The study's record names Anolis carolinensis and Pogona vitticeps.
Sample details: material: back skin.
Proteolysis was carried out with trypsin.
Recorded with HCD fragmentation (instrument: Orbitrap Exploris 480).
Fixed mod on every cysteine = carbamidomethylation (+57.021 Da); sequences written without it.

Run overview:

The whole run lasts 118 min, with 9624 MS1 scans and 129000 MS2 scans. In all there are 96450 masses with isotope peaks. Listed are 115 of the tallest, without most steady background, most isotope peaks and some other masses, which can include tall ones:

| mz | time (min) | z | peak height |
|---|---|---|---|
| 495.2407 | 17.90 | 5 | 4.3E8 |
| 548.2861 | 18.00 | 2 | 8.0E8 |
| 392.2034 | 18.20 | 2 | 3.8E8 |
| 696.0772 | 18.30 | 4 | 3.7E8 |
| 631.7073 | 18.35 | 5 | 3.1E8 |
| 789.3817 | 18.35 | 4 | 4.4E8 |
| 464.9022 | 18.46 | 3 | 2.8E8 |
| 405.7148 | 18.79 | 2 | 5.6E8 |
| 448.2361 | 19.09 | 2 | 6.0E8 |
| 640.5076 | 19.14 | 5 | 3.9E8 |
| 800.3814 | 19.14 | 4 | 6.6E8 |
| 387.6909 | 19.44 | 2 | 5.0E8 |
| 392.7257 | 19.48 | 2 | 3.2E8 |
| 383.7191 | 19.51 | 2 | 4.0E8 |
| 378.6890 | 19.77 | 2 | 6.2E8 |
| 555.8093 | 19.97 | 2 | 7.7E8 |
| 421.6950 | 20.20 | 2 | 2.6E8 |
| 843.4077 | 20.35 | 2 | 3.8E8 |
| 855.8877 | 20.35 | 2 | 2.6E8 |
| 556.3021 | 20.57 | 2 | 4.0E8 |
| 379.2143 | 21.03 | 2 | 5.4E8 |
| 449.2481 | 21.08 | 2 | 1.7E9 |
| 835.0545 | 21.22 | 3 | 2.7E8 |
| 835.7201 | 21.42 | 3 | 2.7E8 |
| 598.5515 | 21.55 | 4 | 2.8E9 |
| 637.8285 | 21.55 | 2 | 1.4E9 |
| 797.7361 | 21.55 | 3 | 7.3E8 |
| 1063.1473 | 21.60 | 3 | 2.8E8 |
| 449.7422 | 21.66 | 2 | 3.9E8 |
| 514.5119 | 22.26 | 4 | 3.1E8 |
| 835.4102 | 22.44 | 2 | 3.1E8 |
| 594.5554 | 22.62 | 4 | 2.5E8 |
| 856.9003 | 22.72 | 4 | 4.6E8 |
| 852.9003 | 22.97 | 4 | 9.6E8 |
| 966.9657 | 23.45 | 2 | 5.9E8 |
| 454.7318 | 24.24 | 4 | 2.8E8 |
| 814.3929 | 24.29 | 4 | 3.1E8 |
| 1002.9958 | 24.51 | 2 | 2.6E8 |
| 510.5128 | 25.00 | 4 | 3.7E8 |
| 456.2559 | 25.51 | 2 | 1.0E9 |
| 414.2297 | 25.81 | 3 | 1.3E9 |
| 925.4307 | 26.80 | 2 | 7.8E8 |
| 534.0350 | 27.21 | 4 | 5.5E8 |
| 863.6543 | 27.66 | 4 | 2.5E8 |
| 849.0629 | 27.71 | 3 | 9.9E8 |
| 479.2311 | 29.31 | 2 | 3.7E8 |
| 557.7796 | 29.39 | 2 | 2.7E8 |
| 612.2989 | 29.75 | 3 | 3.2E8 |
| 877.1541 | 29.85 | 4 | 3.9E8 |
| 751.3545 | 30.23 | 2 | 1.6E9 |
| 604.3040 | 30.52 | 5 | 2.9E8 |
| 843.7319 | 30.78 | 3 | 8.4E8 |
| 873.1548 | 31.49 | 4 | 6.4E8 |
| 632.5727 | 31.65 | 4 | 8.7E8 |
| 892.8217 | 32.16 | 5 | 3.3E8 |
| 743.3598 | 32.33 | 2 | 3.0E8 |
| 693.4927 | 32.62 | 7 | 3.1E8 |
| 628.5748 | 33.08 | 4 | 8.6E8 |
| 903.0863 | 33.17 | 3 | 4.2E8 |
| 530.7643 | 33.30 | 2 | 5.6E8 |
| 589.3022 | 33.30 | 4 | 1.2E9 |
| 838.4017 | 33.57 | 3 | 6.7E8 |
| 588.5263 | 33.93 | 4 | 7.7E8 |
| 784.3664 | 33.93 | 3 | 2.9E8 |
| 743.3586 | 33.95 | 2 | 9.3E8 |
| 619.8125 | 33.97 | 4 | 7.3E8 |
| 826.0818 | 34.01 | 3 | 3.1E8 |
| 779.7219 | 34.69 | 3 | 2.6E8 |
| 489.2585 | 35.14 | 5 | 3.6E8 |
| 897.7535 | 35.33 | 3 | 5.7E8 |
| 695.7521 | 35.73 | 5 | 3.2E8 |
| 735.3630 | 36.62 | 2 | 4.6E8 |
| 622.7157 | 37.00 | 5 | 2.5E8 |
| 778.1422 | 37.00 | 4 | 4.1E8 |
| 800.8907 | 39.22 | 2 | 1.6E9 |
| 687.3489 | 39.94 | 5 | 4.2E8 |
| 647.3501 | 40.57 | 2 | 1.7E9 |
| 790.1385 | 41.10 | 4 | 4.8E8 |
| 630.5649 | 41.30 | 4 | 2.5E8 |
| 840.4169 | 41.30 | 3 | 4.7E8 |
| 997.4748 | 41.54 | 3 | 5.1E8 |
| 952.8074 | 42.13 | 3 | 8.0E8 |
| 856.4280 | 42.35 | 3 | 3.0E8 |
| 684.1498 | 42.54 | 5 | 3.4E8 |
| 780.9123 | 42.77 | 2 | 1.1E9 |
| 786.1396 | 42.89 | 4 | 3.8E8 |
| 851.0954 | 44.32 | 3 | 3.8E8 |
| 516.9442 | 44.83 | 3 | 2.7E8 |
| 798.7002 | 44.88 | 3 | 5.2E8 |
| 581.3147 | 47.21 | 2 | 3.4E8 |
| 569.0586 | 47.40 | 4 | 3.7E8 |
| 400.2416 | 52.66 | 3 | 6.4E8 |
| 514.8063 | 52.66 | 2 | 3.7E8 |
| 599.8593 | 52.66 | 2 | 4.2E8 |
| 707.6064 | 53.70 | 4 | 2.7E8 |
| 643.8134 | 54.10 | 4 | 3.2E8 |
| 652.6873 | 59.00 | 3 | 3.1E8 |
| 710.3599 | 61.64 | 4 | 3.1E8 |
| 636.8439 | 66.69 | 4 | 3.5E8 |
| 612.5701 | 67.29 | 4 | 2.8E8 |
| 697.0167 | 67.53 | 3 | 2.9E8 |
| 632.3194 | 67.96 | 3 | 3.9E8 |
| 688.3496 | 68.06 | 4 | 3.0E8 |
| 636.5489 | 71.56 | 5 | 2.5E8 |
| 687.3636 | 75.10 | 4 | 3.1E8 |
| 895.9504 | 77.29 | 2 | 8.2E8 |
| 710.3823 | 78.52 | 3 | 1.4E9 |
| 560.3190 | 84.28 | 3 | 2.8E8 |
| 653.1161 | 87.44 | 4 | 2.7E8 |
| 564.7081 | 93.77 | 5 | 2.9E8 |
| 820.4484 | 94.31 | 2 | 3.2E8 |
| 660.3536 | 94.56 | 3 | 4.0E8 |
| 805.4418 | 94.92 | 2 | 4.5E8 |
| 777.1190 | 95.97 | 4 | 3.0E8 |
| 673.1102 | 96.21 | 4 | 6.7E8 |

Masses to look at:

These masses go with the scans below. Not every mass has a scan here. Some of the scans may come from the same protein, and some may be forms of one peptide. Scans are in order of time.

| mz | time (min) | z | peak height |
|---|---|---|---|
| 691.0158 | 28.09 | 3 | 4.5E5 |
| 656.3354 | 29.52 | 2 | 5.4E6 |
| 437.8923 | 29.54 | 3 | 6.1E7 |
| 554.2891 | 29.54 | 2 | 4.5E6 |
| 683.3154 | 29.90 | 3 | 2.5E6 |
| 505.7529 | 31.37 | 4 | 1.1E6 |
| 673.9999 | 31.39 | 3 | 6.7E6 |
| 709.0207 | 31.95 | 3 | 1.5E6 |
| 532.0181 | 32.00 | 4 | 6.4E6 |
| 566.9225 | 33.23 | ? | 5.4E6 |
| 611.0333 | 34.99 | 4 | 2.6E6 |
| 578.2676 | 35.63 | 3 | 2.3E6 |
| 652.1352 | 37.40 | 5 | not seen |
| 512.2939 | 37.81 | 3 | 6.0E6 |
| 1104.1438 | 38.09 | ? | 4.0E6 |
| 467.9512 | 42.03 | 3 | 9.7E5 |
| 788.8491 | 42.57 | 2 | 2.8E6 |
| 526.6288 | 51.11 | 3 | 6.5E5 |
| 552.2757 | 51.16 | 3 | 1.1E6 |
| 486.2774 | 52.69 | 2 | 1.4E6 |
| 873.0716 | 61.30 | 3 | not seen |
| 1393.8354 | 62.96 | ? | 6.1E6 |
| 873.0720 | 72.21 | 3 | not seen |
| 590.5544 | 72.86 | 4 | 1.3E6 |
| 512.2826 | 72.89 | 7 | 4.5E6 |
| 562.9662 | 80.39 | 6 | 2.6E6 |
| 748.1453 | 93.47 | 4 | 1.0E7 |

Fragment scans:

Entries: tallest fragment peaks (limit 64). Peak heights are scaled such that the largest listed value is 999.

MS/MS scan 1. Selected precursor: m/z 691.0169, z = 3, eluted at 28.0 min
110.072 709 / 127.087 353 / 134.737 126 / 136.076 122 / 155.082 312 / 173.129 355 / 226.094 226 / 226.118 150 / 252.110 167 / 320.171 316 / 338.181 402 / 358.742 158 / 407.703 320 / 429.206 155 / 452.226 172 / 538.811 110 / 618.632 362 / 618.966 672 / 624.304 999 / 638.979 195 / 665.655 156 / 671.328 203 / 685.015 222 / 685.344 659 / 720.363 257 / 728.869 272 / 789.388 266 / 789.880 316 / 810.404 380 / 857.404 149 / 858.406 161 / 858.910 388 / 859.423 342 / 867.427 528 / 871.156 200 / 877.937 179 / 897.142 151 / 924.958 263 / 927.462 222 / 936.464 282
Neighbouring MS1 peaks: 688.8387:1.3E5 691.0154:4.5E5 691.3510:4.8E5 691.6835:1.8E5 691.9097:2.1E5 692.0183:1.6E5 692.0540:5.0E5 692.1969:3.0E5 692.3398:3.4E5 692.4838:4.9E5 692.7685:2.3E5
Fragment matches:
728.87 y14++
867.43 y16++ +NY
624.30 y17+++ +H
338.18 b3 +SLH
452.23 b4 +N
810.40 b15++
720.36 y14-NH3++
858.91 y16-NH3++
320.17 b3-H2O
173.13 a2
685.02 parent-H2O+++
685.34 parent-NH3+++
252.11 int HN
110.07 Imm-H
136.08 Imm-Y
Likeliest peptide: SLHNYGGGTRISYGRGYGR
Confidence: tentative, 60%
Source protein: Keratin, type II cytoskeletal cochleal-like (LOC110090297, A0A6J0VFV2) (or a close relative), if the peptide is right

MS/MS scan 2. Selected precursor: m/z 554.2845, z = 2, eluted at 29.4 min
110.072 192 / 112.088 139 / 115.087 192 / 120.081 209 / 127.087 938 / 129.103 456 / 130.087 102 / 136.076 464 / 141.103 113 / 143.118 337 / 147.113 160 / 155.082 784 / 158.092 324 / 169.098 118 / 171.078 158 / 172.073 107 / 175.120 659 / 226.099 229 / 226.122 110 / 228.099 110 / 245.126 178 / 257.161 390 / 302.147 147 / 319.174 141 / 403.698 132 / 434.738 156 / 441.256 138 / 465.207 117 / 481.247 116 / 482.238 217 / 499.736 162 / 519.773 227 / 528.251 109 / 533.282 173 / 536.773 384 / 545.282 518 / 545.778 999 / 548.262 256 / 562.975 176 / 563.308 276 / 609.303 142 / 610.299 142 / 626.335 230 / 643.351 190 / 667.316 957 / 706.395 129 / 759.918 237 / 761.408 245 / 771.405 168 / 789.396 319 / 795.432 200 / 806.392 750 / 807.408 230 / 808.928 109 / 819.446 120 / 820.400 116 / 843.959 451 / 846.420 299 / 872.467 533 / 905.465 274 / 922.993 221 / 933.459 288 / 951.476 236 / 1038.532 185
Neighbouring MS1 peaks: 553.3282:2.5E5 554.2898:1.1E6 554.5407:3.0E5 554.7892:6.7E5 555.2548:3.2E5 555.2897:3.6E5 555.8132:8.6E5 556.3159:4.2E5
Fragment matches:
175.12 y1 +R
319.17 y3 +GS
482.24 y4 +Y
610.30 y5 +Q
667.32 y6 +G
172.07 b3 +GGG
441.26 b5 +IR
626.34 b7 +GQ
789.40 b8 +Y
846.42 b9 +G
933.46 b10 +S
158.09 y1-NH3
245.13 y2-NH3
302.15 y3-NH3
465.21 y4-NH3
806.39 y7-NH3
403.70 y7-NH3++
481.25 b6-NH3
609.30 b7-NH3
761.41 a8
905.47 a10
545.28 parent-H2O++
545.78 parent-NH3++
112.09 Imm-R-NH3
136.08 Imm-Y
Likeliest peptide: GGGIRGQYGSR
Confidence: fairly confident, 90%
Source protein: Keratin, type II cytoskeletal cochleal-like (LOC110090297, A0A6J0VFV2) (or a close relative)

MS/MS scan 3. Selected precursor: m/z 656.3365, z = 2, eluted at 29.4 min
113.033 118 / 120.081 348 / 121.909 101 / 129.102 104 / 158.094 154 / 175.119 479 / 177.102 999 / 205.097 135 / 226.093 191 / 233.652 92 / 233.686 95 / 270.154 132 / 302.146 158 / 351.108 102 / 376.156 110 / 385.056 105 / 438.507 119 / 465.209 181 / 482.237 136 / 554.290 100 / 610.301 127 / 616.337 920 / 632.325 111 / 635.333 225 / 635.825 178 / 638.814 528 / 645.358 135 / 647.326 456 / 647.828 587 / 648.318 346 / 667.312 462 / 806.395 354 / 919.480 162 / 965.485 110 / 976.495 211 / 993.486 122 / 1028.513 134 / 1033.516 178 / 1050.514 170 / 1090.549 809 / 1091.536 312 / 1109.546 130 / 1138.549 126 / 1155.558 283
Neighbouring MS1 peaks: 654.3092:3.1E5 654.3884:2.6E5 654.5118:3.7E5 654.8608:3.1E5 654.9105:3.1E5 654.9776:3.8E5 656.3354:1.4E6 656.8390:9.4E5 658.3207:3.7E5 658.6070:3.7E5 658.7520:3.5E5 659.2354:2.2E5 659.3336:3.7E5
Against scan 2, this peptide measures about 204.10 Da heavier. The two peak together, so the shorter may have broken off the longer in the ion source. Shared peaks include scan 2's y1, y4, y5 and y6. Moved by the same mass: scan 2's b5 to 645.36 (b7 here), b8 to 993.49 (b10 here), b9 to 1050.51 (b11 here).
Fragment matches:
175.12 y1 +R
482.24 y4 +YGS
610.30 y5 +Q
667.31 y6 +G
554.29 y11++
205.10 b2 +GF
376.16 b5 +GGG
645.36 b7 +IR
993.49 b10 +GQY
1050.51 b11 +G
158.09 y1-NH3
302.15 y3-NH3
465.21 y4-NH3
806.40 y7-NH3
919.48 y8-NH3
976.50 y9-NH3
1033.52 y10-NH3
1090.55 y11-NH3
177.10 a2
647.33 parent-H2O++
647.83 parent-NH3++
120.08 Imm-F
Likeliest peptide: GFGGGIRGQYGSR
Confidence: confident, 99%
Source protein: Keratin, type II cytoskeletal cochleal-like (LOC110090297, A0A6J0VFV2) (or a close relative)

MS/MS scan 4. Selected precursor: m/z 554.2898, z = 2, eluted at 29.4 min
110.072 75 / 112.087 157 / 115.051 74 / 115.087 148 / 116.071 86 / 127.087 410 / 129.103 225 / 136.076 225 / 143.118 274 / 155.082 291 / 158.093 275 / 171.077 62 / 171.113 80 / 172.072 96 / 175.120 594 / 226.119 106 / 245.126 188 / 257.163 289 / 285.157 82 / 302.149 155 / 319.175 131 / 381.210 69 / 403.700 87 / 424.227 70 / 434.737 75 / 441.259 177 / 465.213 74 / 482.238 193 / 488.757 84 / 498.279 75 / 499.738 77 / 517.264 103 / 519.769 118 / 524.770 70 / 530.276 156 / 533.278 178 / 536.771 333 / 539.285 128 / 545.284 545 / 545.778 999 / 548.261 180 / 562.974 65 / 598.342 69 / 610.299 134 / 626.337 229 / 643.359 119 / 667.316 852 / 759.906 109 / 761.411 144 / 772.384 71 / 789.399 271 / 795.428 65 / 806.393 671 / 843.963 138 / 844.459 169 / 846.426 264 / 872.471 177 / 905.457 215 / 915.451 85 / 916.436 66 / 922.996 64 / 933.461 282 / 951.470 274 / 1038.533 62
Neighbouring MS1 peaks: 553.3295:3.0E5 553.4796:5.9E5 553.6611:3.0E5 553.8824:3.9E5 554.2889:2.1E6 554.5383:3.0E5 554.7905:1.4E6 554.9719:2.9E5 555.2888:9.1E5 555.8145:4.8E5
The same precursor as scan 2 and at about the same time. Shared peaks include that scan's b8, b9, b10, y1, y3, y4, y5 and y6.
Fragment matches:
175.12 y1 +R
319.18 y3 +GS
482.24 y4 +Y
610.30 y5 +Q
667.32 y6 +G
115.05 b2 +GG
172.07 b3 +G
285.16 b4 +I
441.26 b5 +R
498.28 b6 +G
626.34 b7 +Q
789.40 b8 +Y
846.43 b9 +G
933.46 b10 +S
158.09 y1-NH3
245.13 y2-NH3
302.15 y3-NH3
465.21 y4-NH3
806.39 y7-NH3
403.70 y7-NH3++
488.76 y9-NH3++
517.26 y10-NH3++
424.23 b5-NH3
772.38 b8-NH3
915.45 b10-H2O
916.44 b10-NH3
257.16 a4
598.34 a7
761.41 a8
905.46 a10
545.28 parent-H2O++
545.78 parent-NH3++
143.12 int GI-CO
171.11 int GI
112.09 Imm-R-NH3
136.08 Imm-Y
Likeliest peptide: GGGIRGQYGSR
Confidence: confident, 99%
Source protein: Keratin, type II cytoskeletal cochleal-like (LOC110090297, A0A6J0VFV2) (or a close relative)

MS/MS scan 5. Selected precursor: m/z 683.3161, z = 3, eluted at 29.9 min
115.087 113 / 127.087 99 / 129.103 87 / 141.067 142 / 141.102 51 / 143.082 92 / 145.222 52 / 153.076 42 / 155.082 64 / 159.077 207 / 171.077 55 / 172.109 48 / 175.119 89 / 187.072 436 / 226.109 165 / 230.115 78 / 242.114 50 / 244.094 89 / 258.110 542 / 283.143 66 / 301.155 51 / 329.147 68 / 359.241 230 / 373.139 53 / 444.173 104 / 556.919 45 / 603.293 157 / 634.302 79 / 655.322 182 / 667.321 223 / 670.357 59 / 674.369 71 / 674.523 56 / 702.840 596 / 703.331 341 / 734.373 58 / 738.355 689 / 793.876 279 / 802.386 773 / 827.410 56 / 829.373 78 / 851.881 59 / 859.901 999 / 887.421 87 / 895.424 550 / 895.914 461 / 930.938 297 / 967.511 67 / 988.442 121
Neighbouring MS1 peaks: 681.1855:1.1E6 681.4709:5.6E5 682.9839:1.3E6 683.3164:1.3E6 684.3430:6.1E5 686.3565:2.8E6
Fragment matches:
175.12 y1 +R
359.24 y3 +IA
634.30 y5 +CD
603.29 y10++
667.32 y11++ +Q
702.84 y12++ +A
738.36 y13++ +A
802.39 y14++ +Q
859.90 y15++ +D
895.42 y16++ +A
930.94 y17++ +A
988.44 y18++ +D
187.07 b2 +AD
258.11 b3 +A
329.15 b4 +A
444.17 b5 +D
793.88 y14-NH3++
159.08 a2
230.12 a3
301.16 a4
115.09 int AA-CO
143.08 int AA
244.09 int DQ
373.14 int DAAD
Likeliest peptide: ADAADQAAQSARQECDIAR at M+1
Confidence: confident, 99%
Source protein: Junctophilin (JPH1, A0A6J0TAR7)

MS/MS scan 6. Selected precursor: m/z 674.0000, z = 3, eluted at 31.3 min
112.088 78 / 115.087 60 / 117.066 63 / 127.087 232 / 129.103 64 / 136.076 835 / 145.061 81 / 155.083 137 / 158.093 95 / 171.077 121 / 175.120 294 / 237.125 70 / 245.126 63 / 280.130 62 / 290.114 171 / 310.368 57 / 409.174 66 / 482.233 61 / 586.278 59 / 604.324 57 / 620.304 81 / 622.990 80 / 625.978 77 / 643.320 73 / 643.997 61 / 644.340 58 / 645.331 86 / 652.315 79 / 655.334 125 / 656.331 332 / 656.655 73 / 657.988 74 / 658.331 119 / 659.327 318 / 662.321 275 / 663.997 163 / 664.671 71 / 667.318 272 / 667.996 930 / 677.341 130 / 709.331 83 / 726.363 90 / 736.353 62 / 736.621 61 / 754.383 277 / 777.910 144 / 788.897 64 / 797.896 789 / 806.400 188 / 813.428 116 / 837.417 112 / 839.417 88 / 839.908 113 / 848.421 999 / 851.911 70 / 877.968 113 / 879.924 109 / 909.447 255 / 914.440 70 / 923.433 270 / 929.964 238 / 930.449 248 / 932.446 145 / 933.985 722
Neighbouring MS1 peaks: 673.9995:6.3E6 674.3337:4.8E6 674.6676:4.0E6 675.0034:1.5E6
Relative to scan 3, this peptide measures about 708.32 Da heavier. The peaks in common include scan 3's y1, y4 and y6.
Fragment matches:
175.12 y1 +R
482.23 y4 +YGS
667.32 y6 +GQ
656.33 y13++
806.40 y16++ +SGR
625.98 y18+++ +YT
145.06 b2 +GS
409.17 b4 +YT
709.33 b7 +SGR
677.34 b14++
879.92 b18++
923.43 b19++ +S
158.09 y1-NH3
245.13 y2-NH3
754.38 y15-NH3++
797.90 y16-NH3++
848.42 y17-NH3++
929.96 y18-NH3++
290.11 b3-H2O
914.44 b19-H2O++
117.07 a2
280.13 a3
668.00 parent-H2O+++
112.09 Imm-R-NH3
136.08 Imm-Y
Likeliest peptide: GSYTSGRGFGGGIRGQYGSR
Confidence: fairly confident, 90%
Source protein: Keratin, type II cytoskeletal cochleal-like (LOC110090297, A0A6J0VFV2) (or a close relative)

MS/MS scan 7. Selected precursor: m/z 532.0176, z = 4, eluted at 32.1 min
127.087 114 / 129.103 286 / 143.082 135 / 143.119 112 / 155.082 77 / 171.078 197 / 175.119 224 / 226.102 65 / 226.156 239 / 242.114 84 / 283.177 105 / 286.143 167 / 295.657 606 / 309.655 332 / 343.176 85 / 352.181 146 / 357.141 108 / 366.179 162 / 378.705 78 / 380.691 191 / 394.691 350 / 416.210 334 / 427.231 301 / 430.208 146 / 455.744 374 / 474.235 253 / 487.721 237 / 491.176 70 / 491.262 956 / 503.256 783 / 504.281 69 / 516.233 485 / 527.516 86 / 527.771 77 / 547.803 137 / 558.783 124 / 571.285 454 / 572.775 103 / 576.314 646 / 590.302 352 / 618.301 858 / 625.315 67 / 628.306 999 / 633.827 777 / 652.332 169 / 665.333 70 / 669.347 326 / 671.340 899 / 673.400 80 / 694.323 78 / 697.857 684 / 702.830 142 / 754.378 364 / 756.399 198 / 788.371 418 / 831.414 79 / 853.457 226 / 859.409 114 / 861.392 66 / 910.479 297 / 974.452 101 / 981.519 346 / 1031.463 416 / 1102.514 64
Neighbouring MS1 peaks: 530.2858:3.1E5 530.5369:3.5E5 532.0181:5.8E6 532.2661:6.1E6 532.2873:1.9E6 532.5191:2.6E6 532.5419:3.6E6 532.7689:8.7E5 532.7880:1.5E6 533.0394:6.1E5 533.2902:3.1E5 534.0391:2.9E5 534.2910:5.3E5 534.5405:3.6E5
Fragment matches:
910.48 y8
455.74 y8++
981.52 y9 +A
491.26 y9++
571.29 y10++ +C
853.46 b7
427.23 b7++
572.78 b9++ +MC
129.10 y1-H2O
527.52 parent-H2O++++
527.77 parent-H2O++++ isotope
Likeliest peptide: NPEKIDRMCALFTDLSSK
Confidence: tentative, 60%
Source protein: Dedicator of cytokinesis protein 3 isoform X1 (DOCK3, A0ABM5FKF4), if the peptide is right

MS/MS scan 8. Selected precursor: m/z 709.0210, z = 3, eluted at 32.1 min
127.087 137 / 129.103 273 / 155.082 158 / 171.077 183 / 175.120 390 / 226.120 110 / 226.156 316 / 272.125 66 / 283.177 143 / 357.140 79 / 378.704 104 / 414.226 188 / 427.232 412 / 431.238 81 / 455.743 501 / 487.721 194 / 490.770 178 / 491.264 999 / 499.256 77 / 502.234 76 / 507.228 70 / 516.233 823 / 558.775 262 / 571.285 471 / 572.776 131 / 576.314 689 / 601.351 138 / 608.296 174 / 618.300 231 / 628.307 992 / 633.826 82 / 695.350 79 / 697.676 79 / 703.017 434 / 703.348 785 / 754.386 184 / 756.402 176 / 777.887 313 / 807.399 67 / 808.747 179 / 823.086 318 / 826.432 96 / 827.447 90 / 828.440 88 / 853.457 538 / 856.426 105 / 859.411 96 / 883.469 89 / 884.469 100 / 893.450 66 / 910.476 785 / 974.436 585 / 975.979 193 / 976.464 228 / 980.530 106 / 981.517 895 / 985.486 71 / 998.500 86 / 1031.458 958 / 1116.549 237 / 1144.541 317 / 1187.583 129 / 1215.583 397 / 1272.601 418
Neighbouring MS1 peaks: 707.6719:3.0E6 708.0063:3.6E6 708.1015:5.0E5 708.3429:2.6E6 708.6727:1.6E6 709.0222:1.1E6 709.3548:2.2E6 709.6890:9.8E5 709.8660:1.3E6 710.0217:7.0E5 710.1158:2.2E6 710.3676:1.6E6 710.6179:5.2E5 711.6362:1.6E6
Fragment matches:
910.48 y8
455.74 y8++
981.52 y9 +A
491.26 y9++
571.29 y10++ +C
1272.60 y11 +M
853.46 b7
427.23 b7++
1144.54 b9 +MC
572.78 b9++
1215.58 b10 +A
129.10 y1-H2O
893.45 y8-NH3
226.12 b4-H2O++
703.02 parent-H2O+++
703.35 parent-NH3+++
Likeliest peptide: NPEKIDRMCALFTDLSSK
Confidence: tentative, 60%
Source protein: Dedicator of cytokinesis protein 3 isoform X1 (DOCK3, A0ABM5FKF4), if the peptide is right

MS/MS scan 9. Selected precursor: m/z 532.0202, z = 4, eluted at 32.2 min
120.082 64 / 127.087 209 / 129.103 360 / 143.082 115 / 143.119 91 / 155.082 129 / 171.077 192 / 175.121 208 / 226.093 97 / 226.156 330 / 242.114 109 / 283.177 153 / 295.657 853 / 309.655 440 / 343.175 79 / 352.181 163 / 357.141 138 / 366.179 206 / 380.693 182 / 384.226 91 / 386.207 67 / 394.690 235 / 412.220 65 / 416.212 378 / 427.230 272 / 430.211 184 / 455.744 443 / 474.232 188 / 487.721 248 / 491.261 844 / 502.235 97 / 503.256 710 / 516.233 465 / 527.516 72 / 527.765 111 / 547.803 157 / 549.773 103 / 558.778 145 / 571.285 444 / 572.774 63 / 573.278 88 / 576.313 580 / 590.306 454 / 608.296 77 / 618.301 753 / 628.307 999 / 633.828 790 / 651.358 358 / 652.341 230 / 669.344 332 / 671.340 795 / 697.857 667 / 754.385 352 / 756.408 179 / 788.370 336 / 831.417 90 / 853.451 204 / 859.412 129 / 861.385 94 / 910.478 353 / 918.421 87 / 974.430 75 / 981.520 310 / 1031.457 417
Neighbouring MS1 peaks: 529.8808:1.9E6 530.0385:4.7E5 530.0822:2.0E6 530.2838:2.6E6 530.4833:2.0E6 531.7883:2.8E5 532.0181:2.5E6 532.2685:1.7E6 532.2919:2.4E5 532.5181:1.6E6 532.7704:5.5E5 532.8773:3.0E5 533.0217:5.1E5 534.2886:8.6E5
Fragment matches:
910.48 y8
455.74 y8++
981.52 y9 +A
491.26 y9++
571.29 y10++ +C
853.45 b7
427.23 b7++
572.77 b9++ +MC
608.30 b10++ +A
129.10 y1-H2O
527.52 parent-H2O++++
527.77 parent-NH3++++
120.08 Imm-F
573.28 b9++ isotope
Likeliest peptide: NPEKIDRMCALFTDLSSK
Confidence: tentative, 60%
Source protein: Dedicator of cytokinesis protein 3 isoform X1 (DOCK3, A0ABM5FKF4), if the peptide is right

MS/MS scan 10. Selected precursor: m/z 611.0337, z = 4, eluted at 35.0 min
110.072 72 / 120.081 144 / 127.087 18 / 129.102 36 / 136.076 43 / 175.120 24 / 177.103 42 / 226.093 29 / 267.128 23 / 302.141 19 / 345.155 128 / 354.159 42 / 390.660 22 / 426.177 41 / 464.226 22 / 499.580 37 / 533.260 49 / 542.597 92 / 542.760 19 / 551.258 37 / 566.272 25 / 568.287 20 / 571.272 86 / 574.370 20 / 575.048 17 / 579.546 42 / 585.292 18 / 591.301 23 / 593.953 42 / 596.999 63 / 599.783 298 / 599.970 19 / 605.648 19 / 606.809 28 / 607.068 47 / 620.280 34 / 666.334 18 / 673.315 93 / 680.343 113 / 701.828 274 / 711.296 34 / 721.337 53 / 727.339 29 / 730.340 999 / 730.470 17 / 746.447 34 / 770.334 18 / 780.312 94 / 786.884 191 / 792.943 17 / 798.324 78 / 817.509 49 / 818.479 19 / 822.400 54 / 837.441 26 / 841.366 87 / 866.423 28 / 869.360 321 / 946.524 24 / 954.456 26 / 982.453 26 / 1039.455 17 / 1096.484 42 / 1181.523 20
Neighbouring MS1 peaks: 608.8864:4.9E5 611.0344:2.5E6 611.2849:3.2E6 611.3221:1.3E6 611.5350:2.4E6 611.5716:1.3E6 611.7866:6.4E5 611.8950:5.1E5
Fragment matches:
175.12 y1 +R
727.34 y7
542.76 y11++
571.27 y12++ +G
599.78 y13++ +G
673.32 y14++ +F
701.83 y15++ +G
730.34 y16++ +G
786.88 y17++ +I
822.40 y18++ +A
464.23 b4
551.26 b5 +S
711.30 b6 +C
798.32 b7 +S
869.36 b8 +A
982.45 b9 +I
1039.46 b10 +G
1096.48 b11 +G
620.28 b20+++
866.42 y8-NH3
1181.52 y13-NH3
721.34 y16-H2O++
267.13 b5-H2O++
780.31 b7-H2O
390.66 b7-H2O++
426.18 b8-H2O++
841.37 a8
120.08 Imm-F
136.08 Imm-Y
Likeliest peptide: RGYSSCSAIGGFGGGGSRGSYTSGR
Confidence: confident, 99%
Source protein: Keratin, type II cytoskeletal cochleal-like (LOC110090297, A0A6J0VFV2) (or a close relative)

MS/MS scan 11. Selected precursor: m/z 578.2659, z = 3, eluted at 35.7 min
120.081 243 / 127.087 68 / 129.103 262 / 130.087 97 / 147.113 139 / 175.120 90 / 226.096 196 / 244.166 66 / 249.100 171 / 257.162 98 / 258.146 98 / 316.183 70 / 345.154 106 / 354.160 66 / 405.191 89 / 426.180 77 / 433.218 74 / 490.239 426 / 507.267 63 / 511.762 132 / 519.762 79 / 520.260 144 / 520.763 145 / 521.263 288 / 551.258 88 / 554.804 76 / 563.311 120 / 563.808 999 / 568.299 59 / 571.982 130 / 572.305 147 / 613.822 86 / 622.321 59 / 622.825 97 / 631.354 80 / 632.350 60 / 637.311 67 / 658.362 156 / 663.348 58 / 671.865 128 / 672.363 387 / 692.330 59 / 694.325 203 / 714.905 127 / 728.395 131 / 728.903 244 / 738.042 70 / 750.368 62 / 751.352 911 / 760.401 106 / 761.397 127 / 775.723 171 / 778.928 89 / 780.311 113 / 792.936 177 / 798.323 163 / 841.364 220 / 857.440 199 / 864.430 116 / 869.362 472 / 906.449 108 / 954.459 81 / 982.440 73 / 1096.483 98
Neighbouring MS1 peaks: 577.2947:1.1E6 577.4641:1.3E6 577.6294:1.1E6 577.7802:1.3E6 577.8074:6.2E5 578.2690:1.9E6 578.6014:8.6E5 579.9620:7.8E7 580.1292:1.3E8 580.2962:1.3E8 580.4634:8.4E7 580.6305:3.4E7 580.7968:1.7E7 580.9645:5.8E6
Relative to scan 10, this peptide measures about 708.33 Da lighter. Shared peaks include that scan's b5, b7, b8, b9, b11 and y1.
Fragment matches:
175.12 y1 +R
433.22 y5
490.24 y6 +G
637.31 y7 +F
694.33 y8 +G
751.35 y9 +G
864.43 y10 +I
511.76 y12++ +SA
551.26 b5
798.32 b7 +CS
869.36 b8 +A
982.44 b9 +I
1096.48 b11 +GG
780.31 b7-H2O
426.18 b8-H2O++
841.36 a8
120.08 Imm-F
Likeliest peptide: RGYSSCSAIGGFGGGGSR
Confidence: confident, 99%
Source protein: Keratin, type II cytoskeletal cochleal-like (LOC110090297, A0A6J0VFV2) (or a close relative)

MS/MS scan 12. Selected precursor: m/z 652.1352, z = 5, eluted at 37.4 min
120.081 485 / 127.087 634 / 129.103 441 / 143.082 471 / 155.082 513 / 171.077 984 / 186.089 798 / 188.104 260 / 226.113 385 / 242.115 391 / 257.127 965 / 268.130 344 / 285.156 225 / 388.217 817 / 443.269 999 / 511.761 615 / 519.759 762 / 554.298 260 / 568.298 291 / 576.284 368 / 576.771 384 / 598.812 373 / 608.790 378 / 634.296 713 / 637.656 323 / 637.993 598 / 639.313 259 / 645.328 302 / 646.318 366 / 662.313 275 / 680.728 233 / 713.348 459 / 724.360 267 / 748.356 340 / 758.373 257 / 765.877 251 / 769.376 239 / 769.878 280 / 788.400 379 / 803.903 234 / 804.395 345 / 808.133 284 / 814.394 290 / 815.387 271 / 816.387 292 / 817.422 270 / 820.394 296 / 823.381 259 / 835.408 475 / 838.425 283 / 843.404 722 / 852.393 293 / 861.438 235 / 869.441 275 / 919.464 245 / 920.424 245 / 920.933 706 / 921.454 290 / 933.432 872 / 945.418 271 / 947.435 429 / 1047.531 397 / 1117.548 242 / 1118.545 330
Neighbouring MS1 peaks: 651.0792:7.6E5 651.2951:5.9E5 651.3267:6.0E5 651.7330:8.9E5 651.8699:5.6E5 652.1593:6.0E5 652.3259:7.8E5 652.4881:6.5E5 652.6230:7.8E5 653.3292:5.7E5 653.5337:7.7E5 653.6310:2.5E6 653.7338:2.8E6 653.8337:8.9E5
Fragment matches: none made
Likeliest peptide: unidentified

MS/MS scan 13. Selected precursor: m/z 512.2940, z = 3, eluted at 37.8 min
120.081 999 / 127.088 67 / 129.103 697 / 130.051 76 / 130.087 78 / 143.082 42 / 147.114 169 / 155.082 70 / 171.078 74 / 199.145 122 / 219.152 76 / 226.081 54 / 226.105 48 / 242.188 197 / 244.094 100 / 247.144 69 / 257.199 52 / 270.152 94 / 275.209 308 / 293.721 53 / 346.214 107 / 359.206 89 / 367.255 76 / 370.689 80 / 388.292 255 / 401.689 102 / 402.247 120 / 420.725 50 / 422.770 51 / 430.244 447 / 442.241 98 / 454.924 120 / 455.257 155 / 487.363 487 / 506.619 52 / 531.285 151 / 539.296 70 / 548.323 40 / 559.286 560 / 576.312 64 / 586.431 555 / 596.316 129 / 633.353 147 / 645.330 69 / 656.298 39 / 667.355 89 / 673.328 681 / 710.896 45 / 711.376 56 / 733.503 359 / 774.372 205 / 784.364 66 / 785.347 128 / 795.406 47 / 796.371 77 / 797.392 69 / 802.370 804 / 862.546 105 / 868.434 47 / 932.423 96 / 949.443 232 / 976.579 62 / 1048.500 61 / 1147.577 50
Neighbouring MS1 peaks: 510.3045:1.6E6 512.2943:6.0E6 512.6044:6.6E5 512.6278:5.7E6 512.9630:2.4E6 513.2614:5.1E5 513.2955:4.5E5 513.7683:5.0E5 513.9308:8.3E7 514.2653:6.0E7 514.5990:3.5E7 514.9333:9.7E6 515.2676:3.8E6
Fragment matches:
147.11 y1 +K
275.21 y2 +K
388.29 y3 +L
487.36 y4 +V
586.43 y5 +V
293.72 y5++
733.50 y6 +F
367.26 y6++
862.55 y7 +E
976.58 y8 +N
359.21 b3 +RTT
430.24 b4 +A
559.29 b5 +E
673.33 b6 +N
802.37 b7 +E
401.69 b7++
949.44 b8 +F
1048.50 b9 +V
1147.58 b10 +V
129.10 y1-H2O
130.09 y1-NH3
257.20 y2-H2O
422.77 y7-H2O++
656.30 b6-NH3
784.36 b7-H2O
785.35 b7-NH3
932.42 b8-NH3
402.25 a4
506.62 parent-NH3+++
199.15 int VV
219.15 int FV-CO
242.19 int LK
244.09 int EN
247.14 int FV
346.21 int FVV
120.08 Imm-F
Likeliest peptide: RTTAENEFVVLKK
Confidence: confident, 99%
Source protein: Keratin, type II cytoskeletal cochleal-like (LOC110090297, A0A6J0VFV2) (or a close relative)

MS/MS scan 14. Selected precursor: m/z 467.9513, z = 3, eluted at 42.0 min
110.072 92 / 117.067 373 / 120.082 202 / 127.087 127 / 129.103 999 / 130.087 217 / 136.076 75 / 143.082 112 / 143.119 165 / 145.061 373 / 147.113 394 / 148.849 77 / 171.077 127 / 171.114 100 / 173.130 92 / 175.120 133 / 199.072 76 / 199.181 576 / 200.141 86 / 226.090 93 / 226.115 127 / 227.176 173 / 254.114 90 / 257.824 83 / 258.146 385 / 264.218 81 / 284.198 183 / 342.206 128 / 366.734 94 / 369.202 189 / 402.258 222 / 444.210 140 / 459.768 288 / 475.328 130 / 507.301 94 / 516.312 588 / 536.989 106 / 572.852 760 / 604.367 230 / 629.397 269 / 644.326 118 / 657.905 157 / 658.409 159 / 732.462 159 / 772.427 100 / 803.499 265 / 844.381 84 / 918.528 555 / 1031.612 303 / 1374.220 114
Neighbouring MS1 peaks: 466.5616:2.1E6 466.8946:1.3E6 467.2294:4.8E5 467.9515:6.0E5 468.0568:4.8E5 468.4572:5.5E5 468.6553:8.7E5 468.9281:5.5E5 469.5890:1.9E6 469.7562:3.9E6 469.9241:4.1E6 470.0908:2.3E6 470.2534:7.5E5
Fragment matches:
147.11 y1 +K
475.33 y4 +SLK
604.37 y5 +E
732.46 y6 +K
366.73 y6++
803.50 y7 +A
402.26 y7++
918.53 y8 +D
459.77 y8++
1031.61 y9 +L
516.31 y9++
572.85 y10++ +L
629.40 y11++ +L
657.91 y12++ +G
145.06 b2 +SG
258.15 b3 +L
129.10 y1-H2O
130.09 y1-NH3
507.30 y9-H2O++
117.07 a2
143.12 int GL-CO
171.11 int GL
199.18 int LL-CO
200.14 int AK
227.18 int LL
284.20 int GLL
342.21 int LLD
444.21 int DAKE
658.41 y12++ isotope
Likeliest peptide: SGLLLDAKESLKK
Confidence: confident, 99%
Source protein: Junctophilin (JPH1, A0A6J0TAR7)

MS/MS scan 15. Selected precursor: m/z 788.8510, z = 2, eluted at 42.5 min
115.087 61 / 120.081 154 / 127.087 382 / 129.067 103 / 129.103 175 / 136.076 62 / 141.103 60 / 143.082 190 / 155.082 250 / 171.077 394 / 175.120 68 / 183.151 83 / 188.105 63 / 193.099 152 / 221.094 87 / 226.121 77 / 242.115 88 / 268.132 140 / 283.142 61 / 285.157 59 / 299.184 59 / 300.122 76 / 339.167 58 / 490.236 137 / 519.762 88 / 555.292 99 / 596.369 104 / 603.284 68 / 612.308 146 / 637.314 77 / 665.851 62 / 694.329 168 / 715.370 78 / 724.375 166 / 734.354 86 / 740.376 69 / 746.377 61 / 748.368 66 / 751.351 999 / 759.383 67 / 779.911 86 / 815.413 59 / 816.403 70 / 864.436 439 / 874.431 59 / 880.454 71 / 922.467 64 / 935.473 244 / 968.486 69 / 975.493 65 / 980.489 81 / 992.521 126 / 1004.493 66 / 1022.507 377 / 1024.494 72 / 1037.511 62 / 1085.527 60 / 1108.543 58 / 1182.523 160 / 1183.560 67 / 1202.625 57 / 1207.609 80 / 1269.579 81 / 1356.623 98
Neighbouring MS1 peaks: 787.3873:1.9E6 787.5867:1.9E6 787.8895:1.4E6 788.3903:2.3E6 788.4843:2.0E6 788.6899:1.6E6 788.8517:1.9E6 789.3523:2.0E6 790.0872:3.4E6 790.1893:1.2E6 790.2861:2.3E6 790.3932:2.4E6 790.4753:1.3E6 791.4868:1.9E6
Compared with scan 11, this peptide measures about 156.09 Da lighter. Shared peaks include scan 11's y1, y6, y7, y8, y9 and y10.
Fragment matches:
175.12 y1 +R
490.24 y6
637.31 y7 +F
694.33 y8 +G
751.35 y9 +G
864.44 y10 +I
935.47 y11 +A
1022.51 y12 +S
1182.52 y13 +C
1269.58 y14 +S
1356.62 y15 +S
221.09 b2 +GY
1004.49 y12-H2O
193.10 a2
120.08 Imm-F
136.08 Imm-Y
Likeliest peptide: GYSSCSAIGGFGGGGSR
Confidence: confident, 99%
Source protein: Keratin, type II cytoskeletal cochleal-like (LOC110090297, A0A6J0VFV2) (or a close relative)

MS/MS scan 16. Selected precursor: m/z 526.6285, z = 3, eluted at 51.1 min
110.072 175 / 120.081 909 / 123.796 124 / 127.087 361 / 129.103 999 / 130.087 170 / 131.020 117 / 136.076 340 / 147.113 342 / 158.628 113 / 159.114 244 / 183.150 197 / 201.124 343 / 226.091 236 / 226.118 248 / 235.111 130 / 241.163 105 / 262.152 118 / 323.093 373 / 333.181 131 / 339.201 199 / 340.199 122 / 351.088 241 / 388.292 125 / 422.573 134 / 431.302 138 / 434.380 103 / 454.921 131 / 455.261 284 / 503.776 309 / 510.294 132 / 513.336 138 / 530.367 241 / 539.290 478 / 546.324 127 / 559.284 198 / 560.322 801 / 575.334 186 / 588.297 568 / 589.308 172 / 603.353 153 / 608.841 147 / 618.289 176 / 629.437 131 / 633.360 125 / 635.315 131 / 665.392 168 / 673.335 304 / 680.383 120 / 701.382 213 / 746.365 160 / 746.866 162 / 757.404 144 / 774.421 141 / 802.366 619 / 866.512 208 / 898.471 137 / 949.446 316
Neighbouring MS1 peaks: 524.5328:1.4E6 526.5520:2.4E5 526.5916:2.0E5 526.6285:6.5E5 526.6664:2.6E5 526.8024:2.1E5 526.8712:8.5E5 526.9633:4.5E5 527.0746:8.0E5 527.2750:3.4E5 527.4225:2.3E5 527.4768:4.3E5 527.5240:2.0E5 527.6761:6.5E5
Relative to scan 13, the neutral mass is about 43.00 Da heavier. The peaks in common include that scan's b5, b6, b7, b8 and y1. Shifted by that mass: that scan's y3 to 431.30, y4 to 530.37, y5 to 629.44.
Fragment matches:
147.11 y1 +K
431.30 y3 +LK(+43.01)
530.37 y4 +V
629.44 y5 +V
510.29 y8++ +NEF
559.28 b5
673.34 b6 +N
802.37 b7 +E
949.45 b8 +F
129.10 y1-H2O
130.09 y1-NH3
513.34 y4-NH3
120.08 Imm-F
Likeliest peptide: RTTAENEFVVLK(+43.01)K
Confidence: fairly confident, 85%
Source protein: Keratin, type II cytoskeletal cochleal-like (LOC110090297, A0A6J0VFV2) (or a close relative)

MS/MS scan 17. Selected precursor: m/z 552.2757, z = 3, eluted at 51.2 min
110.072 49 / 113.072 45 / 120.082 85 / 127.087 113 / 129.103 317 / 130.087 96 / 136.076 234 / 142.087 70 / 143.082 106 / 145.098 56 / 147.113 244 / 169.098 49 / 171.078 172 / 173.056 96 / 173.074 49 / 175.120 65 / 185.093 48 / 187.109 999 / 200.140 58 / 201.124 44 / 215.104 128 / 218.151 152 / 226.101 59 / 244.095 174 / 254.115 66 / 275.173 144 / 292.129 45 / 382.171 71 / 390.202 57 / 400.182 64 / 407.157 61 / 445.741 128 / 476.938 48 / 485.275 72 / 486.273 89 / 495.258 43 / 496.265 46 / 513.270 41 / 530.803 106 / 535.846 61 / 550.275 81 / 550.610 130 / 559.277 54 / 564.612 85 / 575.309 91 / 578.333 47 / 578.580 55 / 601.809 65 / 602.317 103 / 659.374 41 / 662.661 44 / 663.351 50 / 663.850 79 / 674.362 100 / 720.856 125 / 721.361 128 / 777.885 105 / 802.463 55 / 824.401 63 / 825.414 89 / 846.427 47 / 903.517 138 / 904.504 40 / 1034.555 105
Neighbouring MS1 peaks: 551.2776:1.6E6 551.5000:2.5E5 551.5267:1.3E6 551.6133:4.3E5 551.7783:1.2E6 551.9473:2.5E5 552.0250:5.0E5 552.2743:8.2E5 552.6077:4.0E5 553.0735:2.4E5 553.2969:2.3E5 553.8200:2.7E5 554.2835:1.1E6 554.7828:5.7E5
Fragment matches:
147.11 y1 +K
218.15 y2 +A
575.31 y5 +DLE
674.36 y6 +V
802.46 y7 +K
903.52 y8 +T
1034.56 y9 +M
663.35 y12++ +GAY
720.86 y13++ +D
215.10 b2 +DV
129.10 y1-H2O
130.09 y1-NH3
200.14 y2-H2O
201.12 y2-NH3
187.11 a2
244.10 int DGA
292.13 int GAY
407.16 int DGAY
136.08 Imm-Y
663.85 y12++ isotope
721.36 y13++ isotope
Likeliest peptide: DVDGAYMTKVDLEAK
Confidence: confident, 99%
Source protein: Keratin, type II cytoskeletal cochleal-like (LOC110090297, A0A6J0VFV2) (or a close relative)

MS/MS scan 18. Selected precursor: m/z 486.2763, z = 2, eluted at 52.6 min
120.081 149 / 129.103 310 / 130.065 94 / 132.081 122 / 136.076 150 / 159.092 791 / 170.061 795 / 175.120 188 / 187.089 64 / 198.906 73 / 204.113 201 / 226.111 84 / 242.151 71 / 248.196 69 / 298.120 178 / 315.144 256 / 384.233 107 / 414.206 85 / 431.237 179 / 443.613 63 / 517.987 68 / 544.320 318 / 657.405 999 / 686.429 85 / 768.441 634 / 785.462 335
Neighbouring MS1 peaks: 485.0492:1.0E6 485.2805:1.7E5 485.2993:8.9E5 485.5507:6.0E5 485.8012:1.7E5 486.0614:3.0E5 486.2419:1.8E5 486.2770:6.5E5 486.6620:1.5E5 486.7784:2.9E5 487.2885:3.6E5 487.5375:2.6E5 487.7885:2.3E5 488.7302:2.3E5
Fragment matches:
175.12 y1 +R
431.24 y3 +QQ
544.32 y4 +L
657.41 y5 +I
785.46 y6 +Q
315.14 b2 +WQ
414.21 y3-NH3
768.44 y6-NH3
298.12 b2-NH3
242.15 int QI
159.09 Imm-W
Likeliest peptide: WQILQQR
Confidence: confident, 99%
Source protein: Keratin, type II cytoskeletal cochleal-like (LOC110090297, A0A6J0VFV2) (or a close relative)

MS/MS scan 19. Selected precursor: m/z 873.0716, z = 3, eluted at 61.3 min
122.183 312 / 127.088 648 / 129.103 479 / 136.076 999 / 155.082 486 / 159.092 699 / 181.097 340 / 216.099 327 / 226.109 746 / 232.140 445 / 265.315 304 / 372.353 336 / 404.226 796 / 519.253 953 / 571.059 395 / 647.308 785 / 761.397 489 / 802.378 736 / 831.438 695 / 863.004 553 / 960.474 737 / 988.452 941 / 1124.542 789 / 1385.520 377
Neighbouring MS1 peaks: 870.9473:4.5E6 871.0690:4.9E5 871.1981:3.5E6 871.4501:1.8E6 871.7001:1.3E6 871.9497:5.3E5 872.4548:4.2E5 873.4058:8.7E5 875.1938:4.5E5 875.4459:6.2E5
Fragment matches:
232.14 y2 +GR
404.23 y4 +TA
519.25 y5 +N(+0.98)
647.31 y6 +Q
831.44 y8 +AL
960.47 y9 +E
802.38 b8
988.45 b9 +W
216.10 int QS
136.08 Imm-Y
159.09 Imm-W
Likeliest peptide: SSRAEAEAWYQSQYEALQN(+0.98)TAGR
Confidence: fairly confident, 90%
Source protein: Keratin, type II cytoskeletal cochleal-like (LOC110090297, A0A6J0VFV2) (or a close relative)

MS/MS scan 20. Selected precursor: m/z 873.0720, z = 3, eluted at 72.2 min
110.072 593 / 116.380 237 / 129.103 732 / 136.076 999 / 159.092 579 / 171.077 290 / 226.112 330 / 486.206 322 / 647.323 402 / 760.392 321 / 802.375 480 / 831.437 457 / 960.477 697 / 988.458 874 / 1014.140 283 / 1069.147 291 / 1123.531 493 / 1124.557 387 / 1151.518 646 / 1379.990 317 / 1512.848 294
The same precursor as scan 19, but 11 min later. Recurring here: scan 19's b8, b9, y6, y8 and y9.
Fragment matches:
647.32 y6
760.39 y7 +L
831.44 y8 +A
960.48 y9 +E
1123.53 y10 +Y
802.38 b8
988.46 b9 +W
1151.52 b10 +Y
486.21 b9-NH3++
136.08 Imm-Y
159.09 Imm-W
Likeliest peptide: SSRAEAEAWYQSQYEALQN(+0.98)TAGR
Confidence: tentative, 55%
Next best: SSRAEAEAWYQSQYEALQ(+0.98)NTAGR, doubtful, 30%
Source protein: Keratin, type II cytoskeletal cochleal-like (LOC110090297, A0A6J0VFV2) (or a close relative)

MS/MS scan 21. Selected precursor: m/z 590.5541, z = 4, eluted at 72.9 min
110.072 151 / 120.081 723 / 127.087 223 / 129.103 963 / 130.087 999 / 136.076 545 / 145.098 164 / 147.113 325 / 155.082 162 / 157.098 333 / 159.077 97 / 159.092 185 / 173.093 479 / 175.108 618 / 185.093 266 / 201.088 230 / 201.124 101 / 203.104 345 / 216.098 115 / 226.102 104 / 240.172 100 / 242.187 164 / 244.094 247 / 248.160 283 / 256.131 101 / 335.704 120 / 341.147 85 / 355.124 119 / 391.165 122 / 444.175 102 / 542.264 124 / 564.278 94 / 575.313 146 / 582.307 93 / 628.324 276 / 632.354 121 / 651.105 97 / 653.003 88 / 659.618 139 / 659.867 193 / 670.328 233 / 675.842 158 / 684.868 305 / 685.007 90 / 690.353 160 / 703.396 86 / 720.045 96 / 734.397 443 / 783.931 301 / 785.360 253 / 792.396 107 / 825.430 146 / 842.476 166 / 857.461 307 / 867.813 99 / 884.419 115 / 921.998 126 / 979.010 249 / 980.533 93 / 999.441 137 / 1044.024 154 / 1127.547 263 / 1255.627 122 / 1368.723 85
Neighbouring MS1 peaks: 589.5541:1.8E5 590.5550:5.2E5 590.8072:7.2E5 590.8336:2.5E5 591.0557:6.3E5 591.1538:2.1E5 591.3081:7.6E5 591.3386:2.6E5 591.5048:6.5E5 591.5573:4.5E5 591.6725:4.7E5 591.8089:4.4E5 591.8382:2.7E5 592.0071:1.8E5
Fragment matches:
147.11 y1 +K
248.16 y2 +T
542.26 y4 +YM
670.33 y6 +GA
785.36 y7 +D
884.42 y8 +V
999.44 y9 +D
1127.55 y10 +K
564.28 y10++
1255.63 y11 +K
628.32 y11++
1368.72 y12 +L
684.87 y12++
734.40 y13++ +V
783.93 y14++ +V
857.46 y15++ +F
922.00 y16++ +E
979.01 y17++ +N
653.00 y17+++
203.10 b2 +TT
129.10 y1-H2O
130.09 y1-NH3
185.09 b2-H2O
256.13 b3-H2O
175.11 a2
145.10 int TA-CO
155.08 int TA-H2O
173.09 int TA
201.09 int AE
216.10 int EN-CO
242.19 int LK
244.09 int EN
391.17 int NEF
444.18 int AENE
120.08 Imm-F
136.08 Imm-Y
Likeliest peptide: TTAENEFVVLKKDVDGAYMTK
Confidence: confident, 99%
Source protein: Keratin, type II cytoskeletal cochleal-like (LOC110090297, A0A6J0VFV2) (or a close relative)

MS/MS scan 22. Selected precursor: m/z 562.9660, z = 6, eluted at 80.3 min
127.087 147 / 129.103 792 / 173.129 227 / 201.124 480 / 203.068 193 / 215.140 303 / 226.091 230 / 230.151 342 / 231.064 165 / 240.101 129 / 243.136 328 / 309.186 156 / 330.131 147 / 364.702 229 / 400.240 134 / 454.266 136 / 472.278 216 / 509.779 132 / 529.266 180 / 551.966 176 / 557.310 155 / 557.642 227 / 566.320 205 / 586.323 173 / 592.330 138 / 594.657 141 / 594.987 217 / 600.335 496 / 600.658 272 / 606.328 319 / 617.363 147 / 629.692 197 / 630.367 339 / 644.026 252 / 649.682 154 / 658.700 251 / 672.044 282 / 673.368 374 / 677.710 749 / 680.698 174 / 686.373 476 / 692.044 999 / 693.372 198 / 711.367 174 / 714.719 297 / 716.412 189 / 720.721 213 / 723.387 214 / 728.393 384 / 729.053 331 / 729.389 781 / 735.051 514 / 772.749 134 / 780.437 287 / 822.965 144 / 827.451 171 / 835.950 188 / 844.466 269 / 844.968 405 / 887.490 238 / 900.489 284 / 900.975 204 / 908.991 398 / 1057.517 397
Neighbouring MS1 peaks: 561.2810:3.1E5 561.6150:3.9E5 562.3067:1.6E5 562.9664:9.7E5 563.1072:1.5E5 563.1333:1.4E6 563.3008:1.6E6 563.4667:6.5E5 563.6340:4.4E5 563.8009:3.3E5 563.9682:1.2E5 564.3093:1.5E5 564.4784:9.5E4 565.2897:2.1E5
Fragment matches: none made
Likeliest peptide: no peptide assigned

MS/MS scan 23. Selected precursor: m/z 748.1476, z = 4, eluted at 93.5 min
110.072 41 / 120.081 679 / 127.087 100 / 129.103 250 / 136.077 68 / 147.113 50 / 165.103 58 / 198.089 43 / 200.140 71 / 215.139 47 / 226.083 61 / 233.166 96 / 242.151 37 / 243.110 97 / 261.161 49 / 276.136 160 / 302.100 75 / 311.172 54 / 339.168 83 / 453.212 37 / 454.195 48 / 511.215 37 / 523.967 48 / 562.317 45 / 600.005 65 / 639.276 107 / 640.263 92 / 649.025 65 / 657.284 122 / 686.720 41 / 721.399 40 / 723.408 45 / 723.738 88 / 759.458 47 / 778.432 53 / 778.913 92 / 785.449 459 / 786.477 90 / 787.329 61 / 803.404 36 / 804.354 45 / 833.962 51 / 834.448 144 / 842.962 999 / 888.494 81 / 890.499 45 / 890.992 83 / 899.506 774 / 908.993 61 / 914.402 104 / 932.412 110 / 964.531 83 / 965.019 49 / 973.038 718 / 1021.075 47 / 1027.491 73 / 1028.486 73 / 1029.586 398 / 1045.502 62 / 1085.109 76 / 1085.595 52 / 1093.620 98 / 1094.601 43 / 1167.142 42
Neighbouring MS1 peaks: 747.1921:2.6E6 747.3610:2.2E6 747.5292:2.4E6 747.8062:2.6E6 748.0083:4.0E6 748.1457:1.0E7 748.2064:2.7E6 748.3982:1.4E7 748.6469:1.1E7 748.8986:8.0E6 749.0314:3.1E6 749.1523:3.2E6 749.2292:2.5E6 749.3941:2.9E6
Fragment matches:
147.11 y1 +K
759.46 y6
888.49 y7 +E
785.45 y13++
523.97 y13+++
842.96 y14++ +N(+0.98)
562.32 y14+++
899.51 y15++ +I
600.01 y15+++
973.04 y16++ +F
649.03 y16+++
1029.59 y17++ +L
686.72 y17+++
1093.62 y18++ +Q
1167.14 y19++ +F
778.43 y19+++
243.11 b2 +QN
657.28 b6
804.35 b7 +F
932.41 b8 +Q
1045.50 b9 +L
129.10 y1-H2O
833.96 y14-H2O++
834.45 y14-NH3++
890.50 y15-H2O++
890.99 y15-NH3++
964.53 y16-NH3++
1021.08 y17-NH3++
1085.11 y18-NH3++
226.08 b2-NH3
339.17 b3-NH3
453.21 b4-H2O
454.20 b4-NH3
511.22 b5-NH3
639.28 b6-H2O
640.26 b6-NH3
787.33 b7-NH3
914.40 b8-H2O
1027.49 b9-H2O
1028.49 b9-NH3
233.17 int LF-CO
242.15 int QL
261.16 int LF
276.14 int FQ
302.10 int DGE
120.08 Imm-F
Likeliest peptide: QNLDGEFQLFIN(+0.98)GLRNQIEQIRSQK
Confidence: fairly confident, 90%
Source protein: Keratin, type II cytoskeletal cochleal-like (LOC110090297, A0A6J0VFV2) (or a close relative)

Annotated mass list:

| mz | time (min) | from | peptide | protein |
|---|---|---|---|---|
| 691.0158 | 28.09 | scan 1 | SLHNYGGGTRISYGRGYGR (uncertain) | Keratin, type II cytoskeletal cochleal-like (A0A6J0VFV2) (or a close relative), if the peptide is right |
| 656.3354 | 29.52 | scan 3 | GFGGGIRGQYGSR | Keratin, type II cytoskeletal cochleal-like (A0A6J0VFV2) (or a close relative) |
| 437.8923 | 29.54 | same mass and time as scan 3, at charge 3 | GFGGGIRGQYGSR | Keratin, type II cytoskeletal cochleal-like (A0A6J0VFV2) (or a close relative) |
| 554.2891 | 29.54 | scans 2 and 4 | GGGIRGQYGSR | Keratin, type II cytoskeletal cochleal-like (A0A6J0VFV2) (or a close relative) |
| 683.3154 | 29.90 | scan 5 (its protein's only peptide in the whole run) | ADAADQAAQSARQECDIAR at M+1 | JPH1 (rests on one peptide) |
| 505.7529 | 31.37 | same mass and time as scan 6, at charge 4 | GSYTSGRGFGGGIRGQYGSR | Keratin, type II cytoskeletal cochleal-like (A0A6J0VFV2) (or a close relative) |
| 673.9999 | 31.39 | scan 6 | GSYTSGRGFGGGIRGQYGSR | Keratin, type II cytoskeletal cochleal-like (A0A6J0VFV2) (or a close relative) |
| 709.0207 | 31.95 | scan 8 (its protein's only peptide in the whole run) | NPEKIDRMCALFTDLSSK (uncertain) | DOCK3, if the peptide is right (rests on one peptide) |
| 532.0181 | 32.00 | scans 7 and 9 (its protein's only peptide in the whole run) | NPEKIDRMCALFTDLSSK (uncertain) | DOCK3, if the peptide is right (rests on one peptide) |
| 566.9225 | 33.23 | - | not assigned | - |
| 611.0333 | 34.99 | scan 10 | RGYSSCSAIGGFGGGGSRGSYTSGR | Keratin, type II cytoskeletal cochleal-like (A0A6J0VFV2) (or a close relative) |
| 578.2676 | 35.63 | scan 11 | RGYSSCSAIGGFGGGGSR | Keratin, type II cytoskeletal cochleal-like (A0A6J0VFV2) (or a close relative) |
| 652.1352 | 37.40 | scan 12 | not assigned | - |
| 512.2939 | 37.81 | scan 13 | RTTAENEFVVLKK | Keratin, type II cytoskeletal cochleal-like (A0A6J0VFV2) (or a close relative) |
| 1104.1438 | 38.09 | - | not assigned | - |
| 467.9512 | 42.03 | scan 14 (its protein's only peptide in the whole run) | SGLLLDAKESLKK | JPH1 (rests on one peptide) |
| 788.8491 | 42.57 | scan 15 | GYSSCSAIGGFGGGGSR | Keratin, type II cytoskeletal cochleal-like (A0A6J0VFV2) (or a close relative) |
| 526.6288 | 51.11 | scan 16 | RTTAENEFVVLK(+43.01)K | Keratin, type II cytoskeletal cochleal-like (A0A6J0VFV2) (or a close relative) |
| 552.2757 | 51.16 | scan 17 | DVDGAYMTKVDLEAK | Keratin, type II cytoskeletal cochleal-like (A0A6J0VFV2) (or a close relative) |
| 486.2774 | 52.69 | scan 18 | WQILQQR | Keratin, type II cytoskeletal cochleal-like (A0A6J0VFV2) (or a close relative) |
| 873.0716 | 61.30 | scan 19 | SSRAEAEAWYQSQYEALQN(+0.98)TAGR | Keratin, type II cytoskeletal cochleal-like (A0A6J0VFV2) (or a close relative) |
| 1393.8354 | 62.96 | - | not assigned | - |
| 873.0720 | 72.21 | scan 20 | SSRAEAEAWYQSQYEALQN(+0.98)TAGR (site uncertain) | Keratin, type II cytoskeletal cochleal-like (A0A6J0VFV2) (or a close relative) |
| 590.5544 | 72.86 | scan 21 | TTAENEFVVLKKDVDGAYMTK | Keratin, type II cytoskeletal cochleal-like (A0A6J0VFV2) (or a close relative) |
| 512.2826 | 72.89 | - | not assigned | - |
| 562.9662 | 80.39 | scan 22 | not assigned | - |
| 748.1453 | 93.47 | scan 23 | QNLDGEFQLFIN(+0.98)GLRNQIEQIRSQK | Keratin, type II cytoskeletal cochleal-like (A0A6J0VFV2) (or a close relative) |

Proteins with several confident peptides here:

- Scans 2, 3, 4, 6, 10, 11, 13, 15, 16, 17, 18, 19, 20, 21 and 23: 12 peptides of Keratin, type II cytoskeletal cochleal-like (LOC110090297, A0A6J0VFV2). These scans cover residues 15-52, 228-234, 242-266, 294-321 and 381-403 of its 636 residues. Scan 1 may belong here too.
- Scans 5 and 14: 2 peptides of Junctophilin (JPH1, A0A6J0TAR7). These scans cover residues 388-406 and 597-609 of its 657 residues.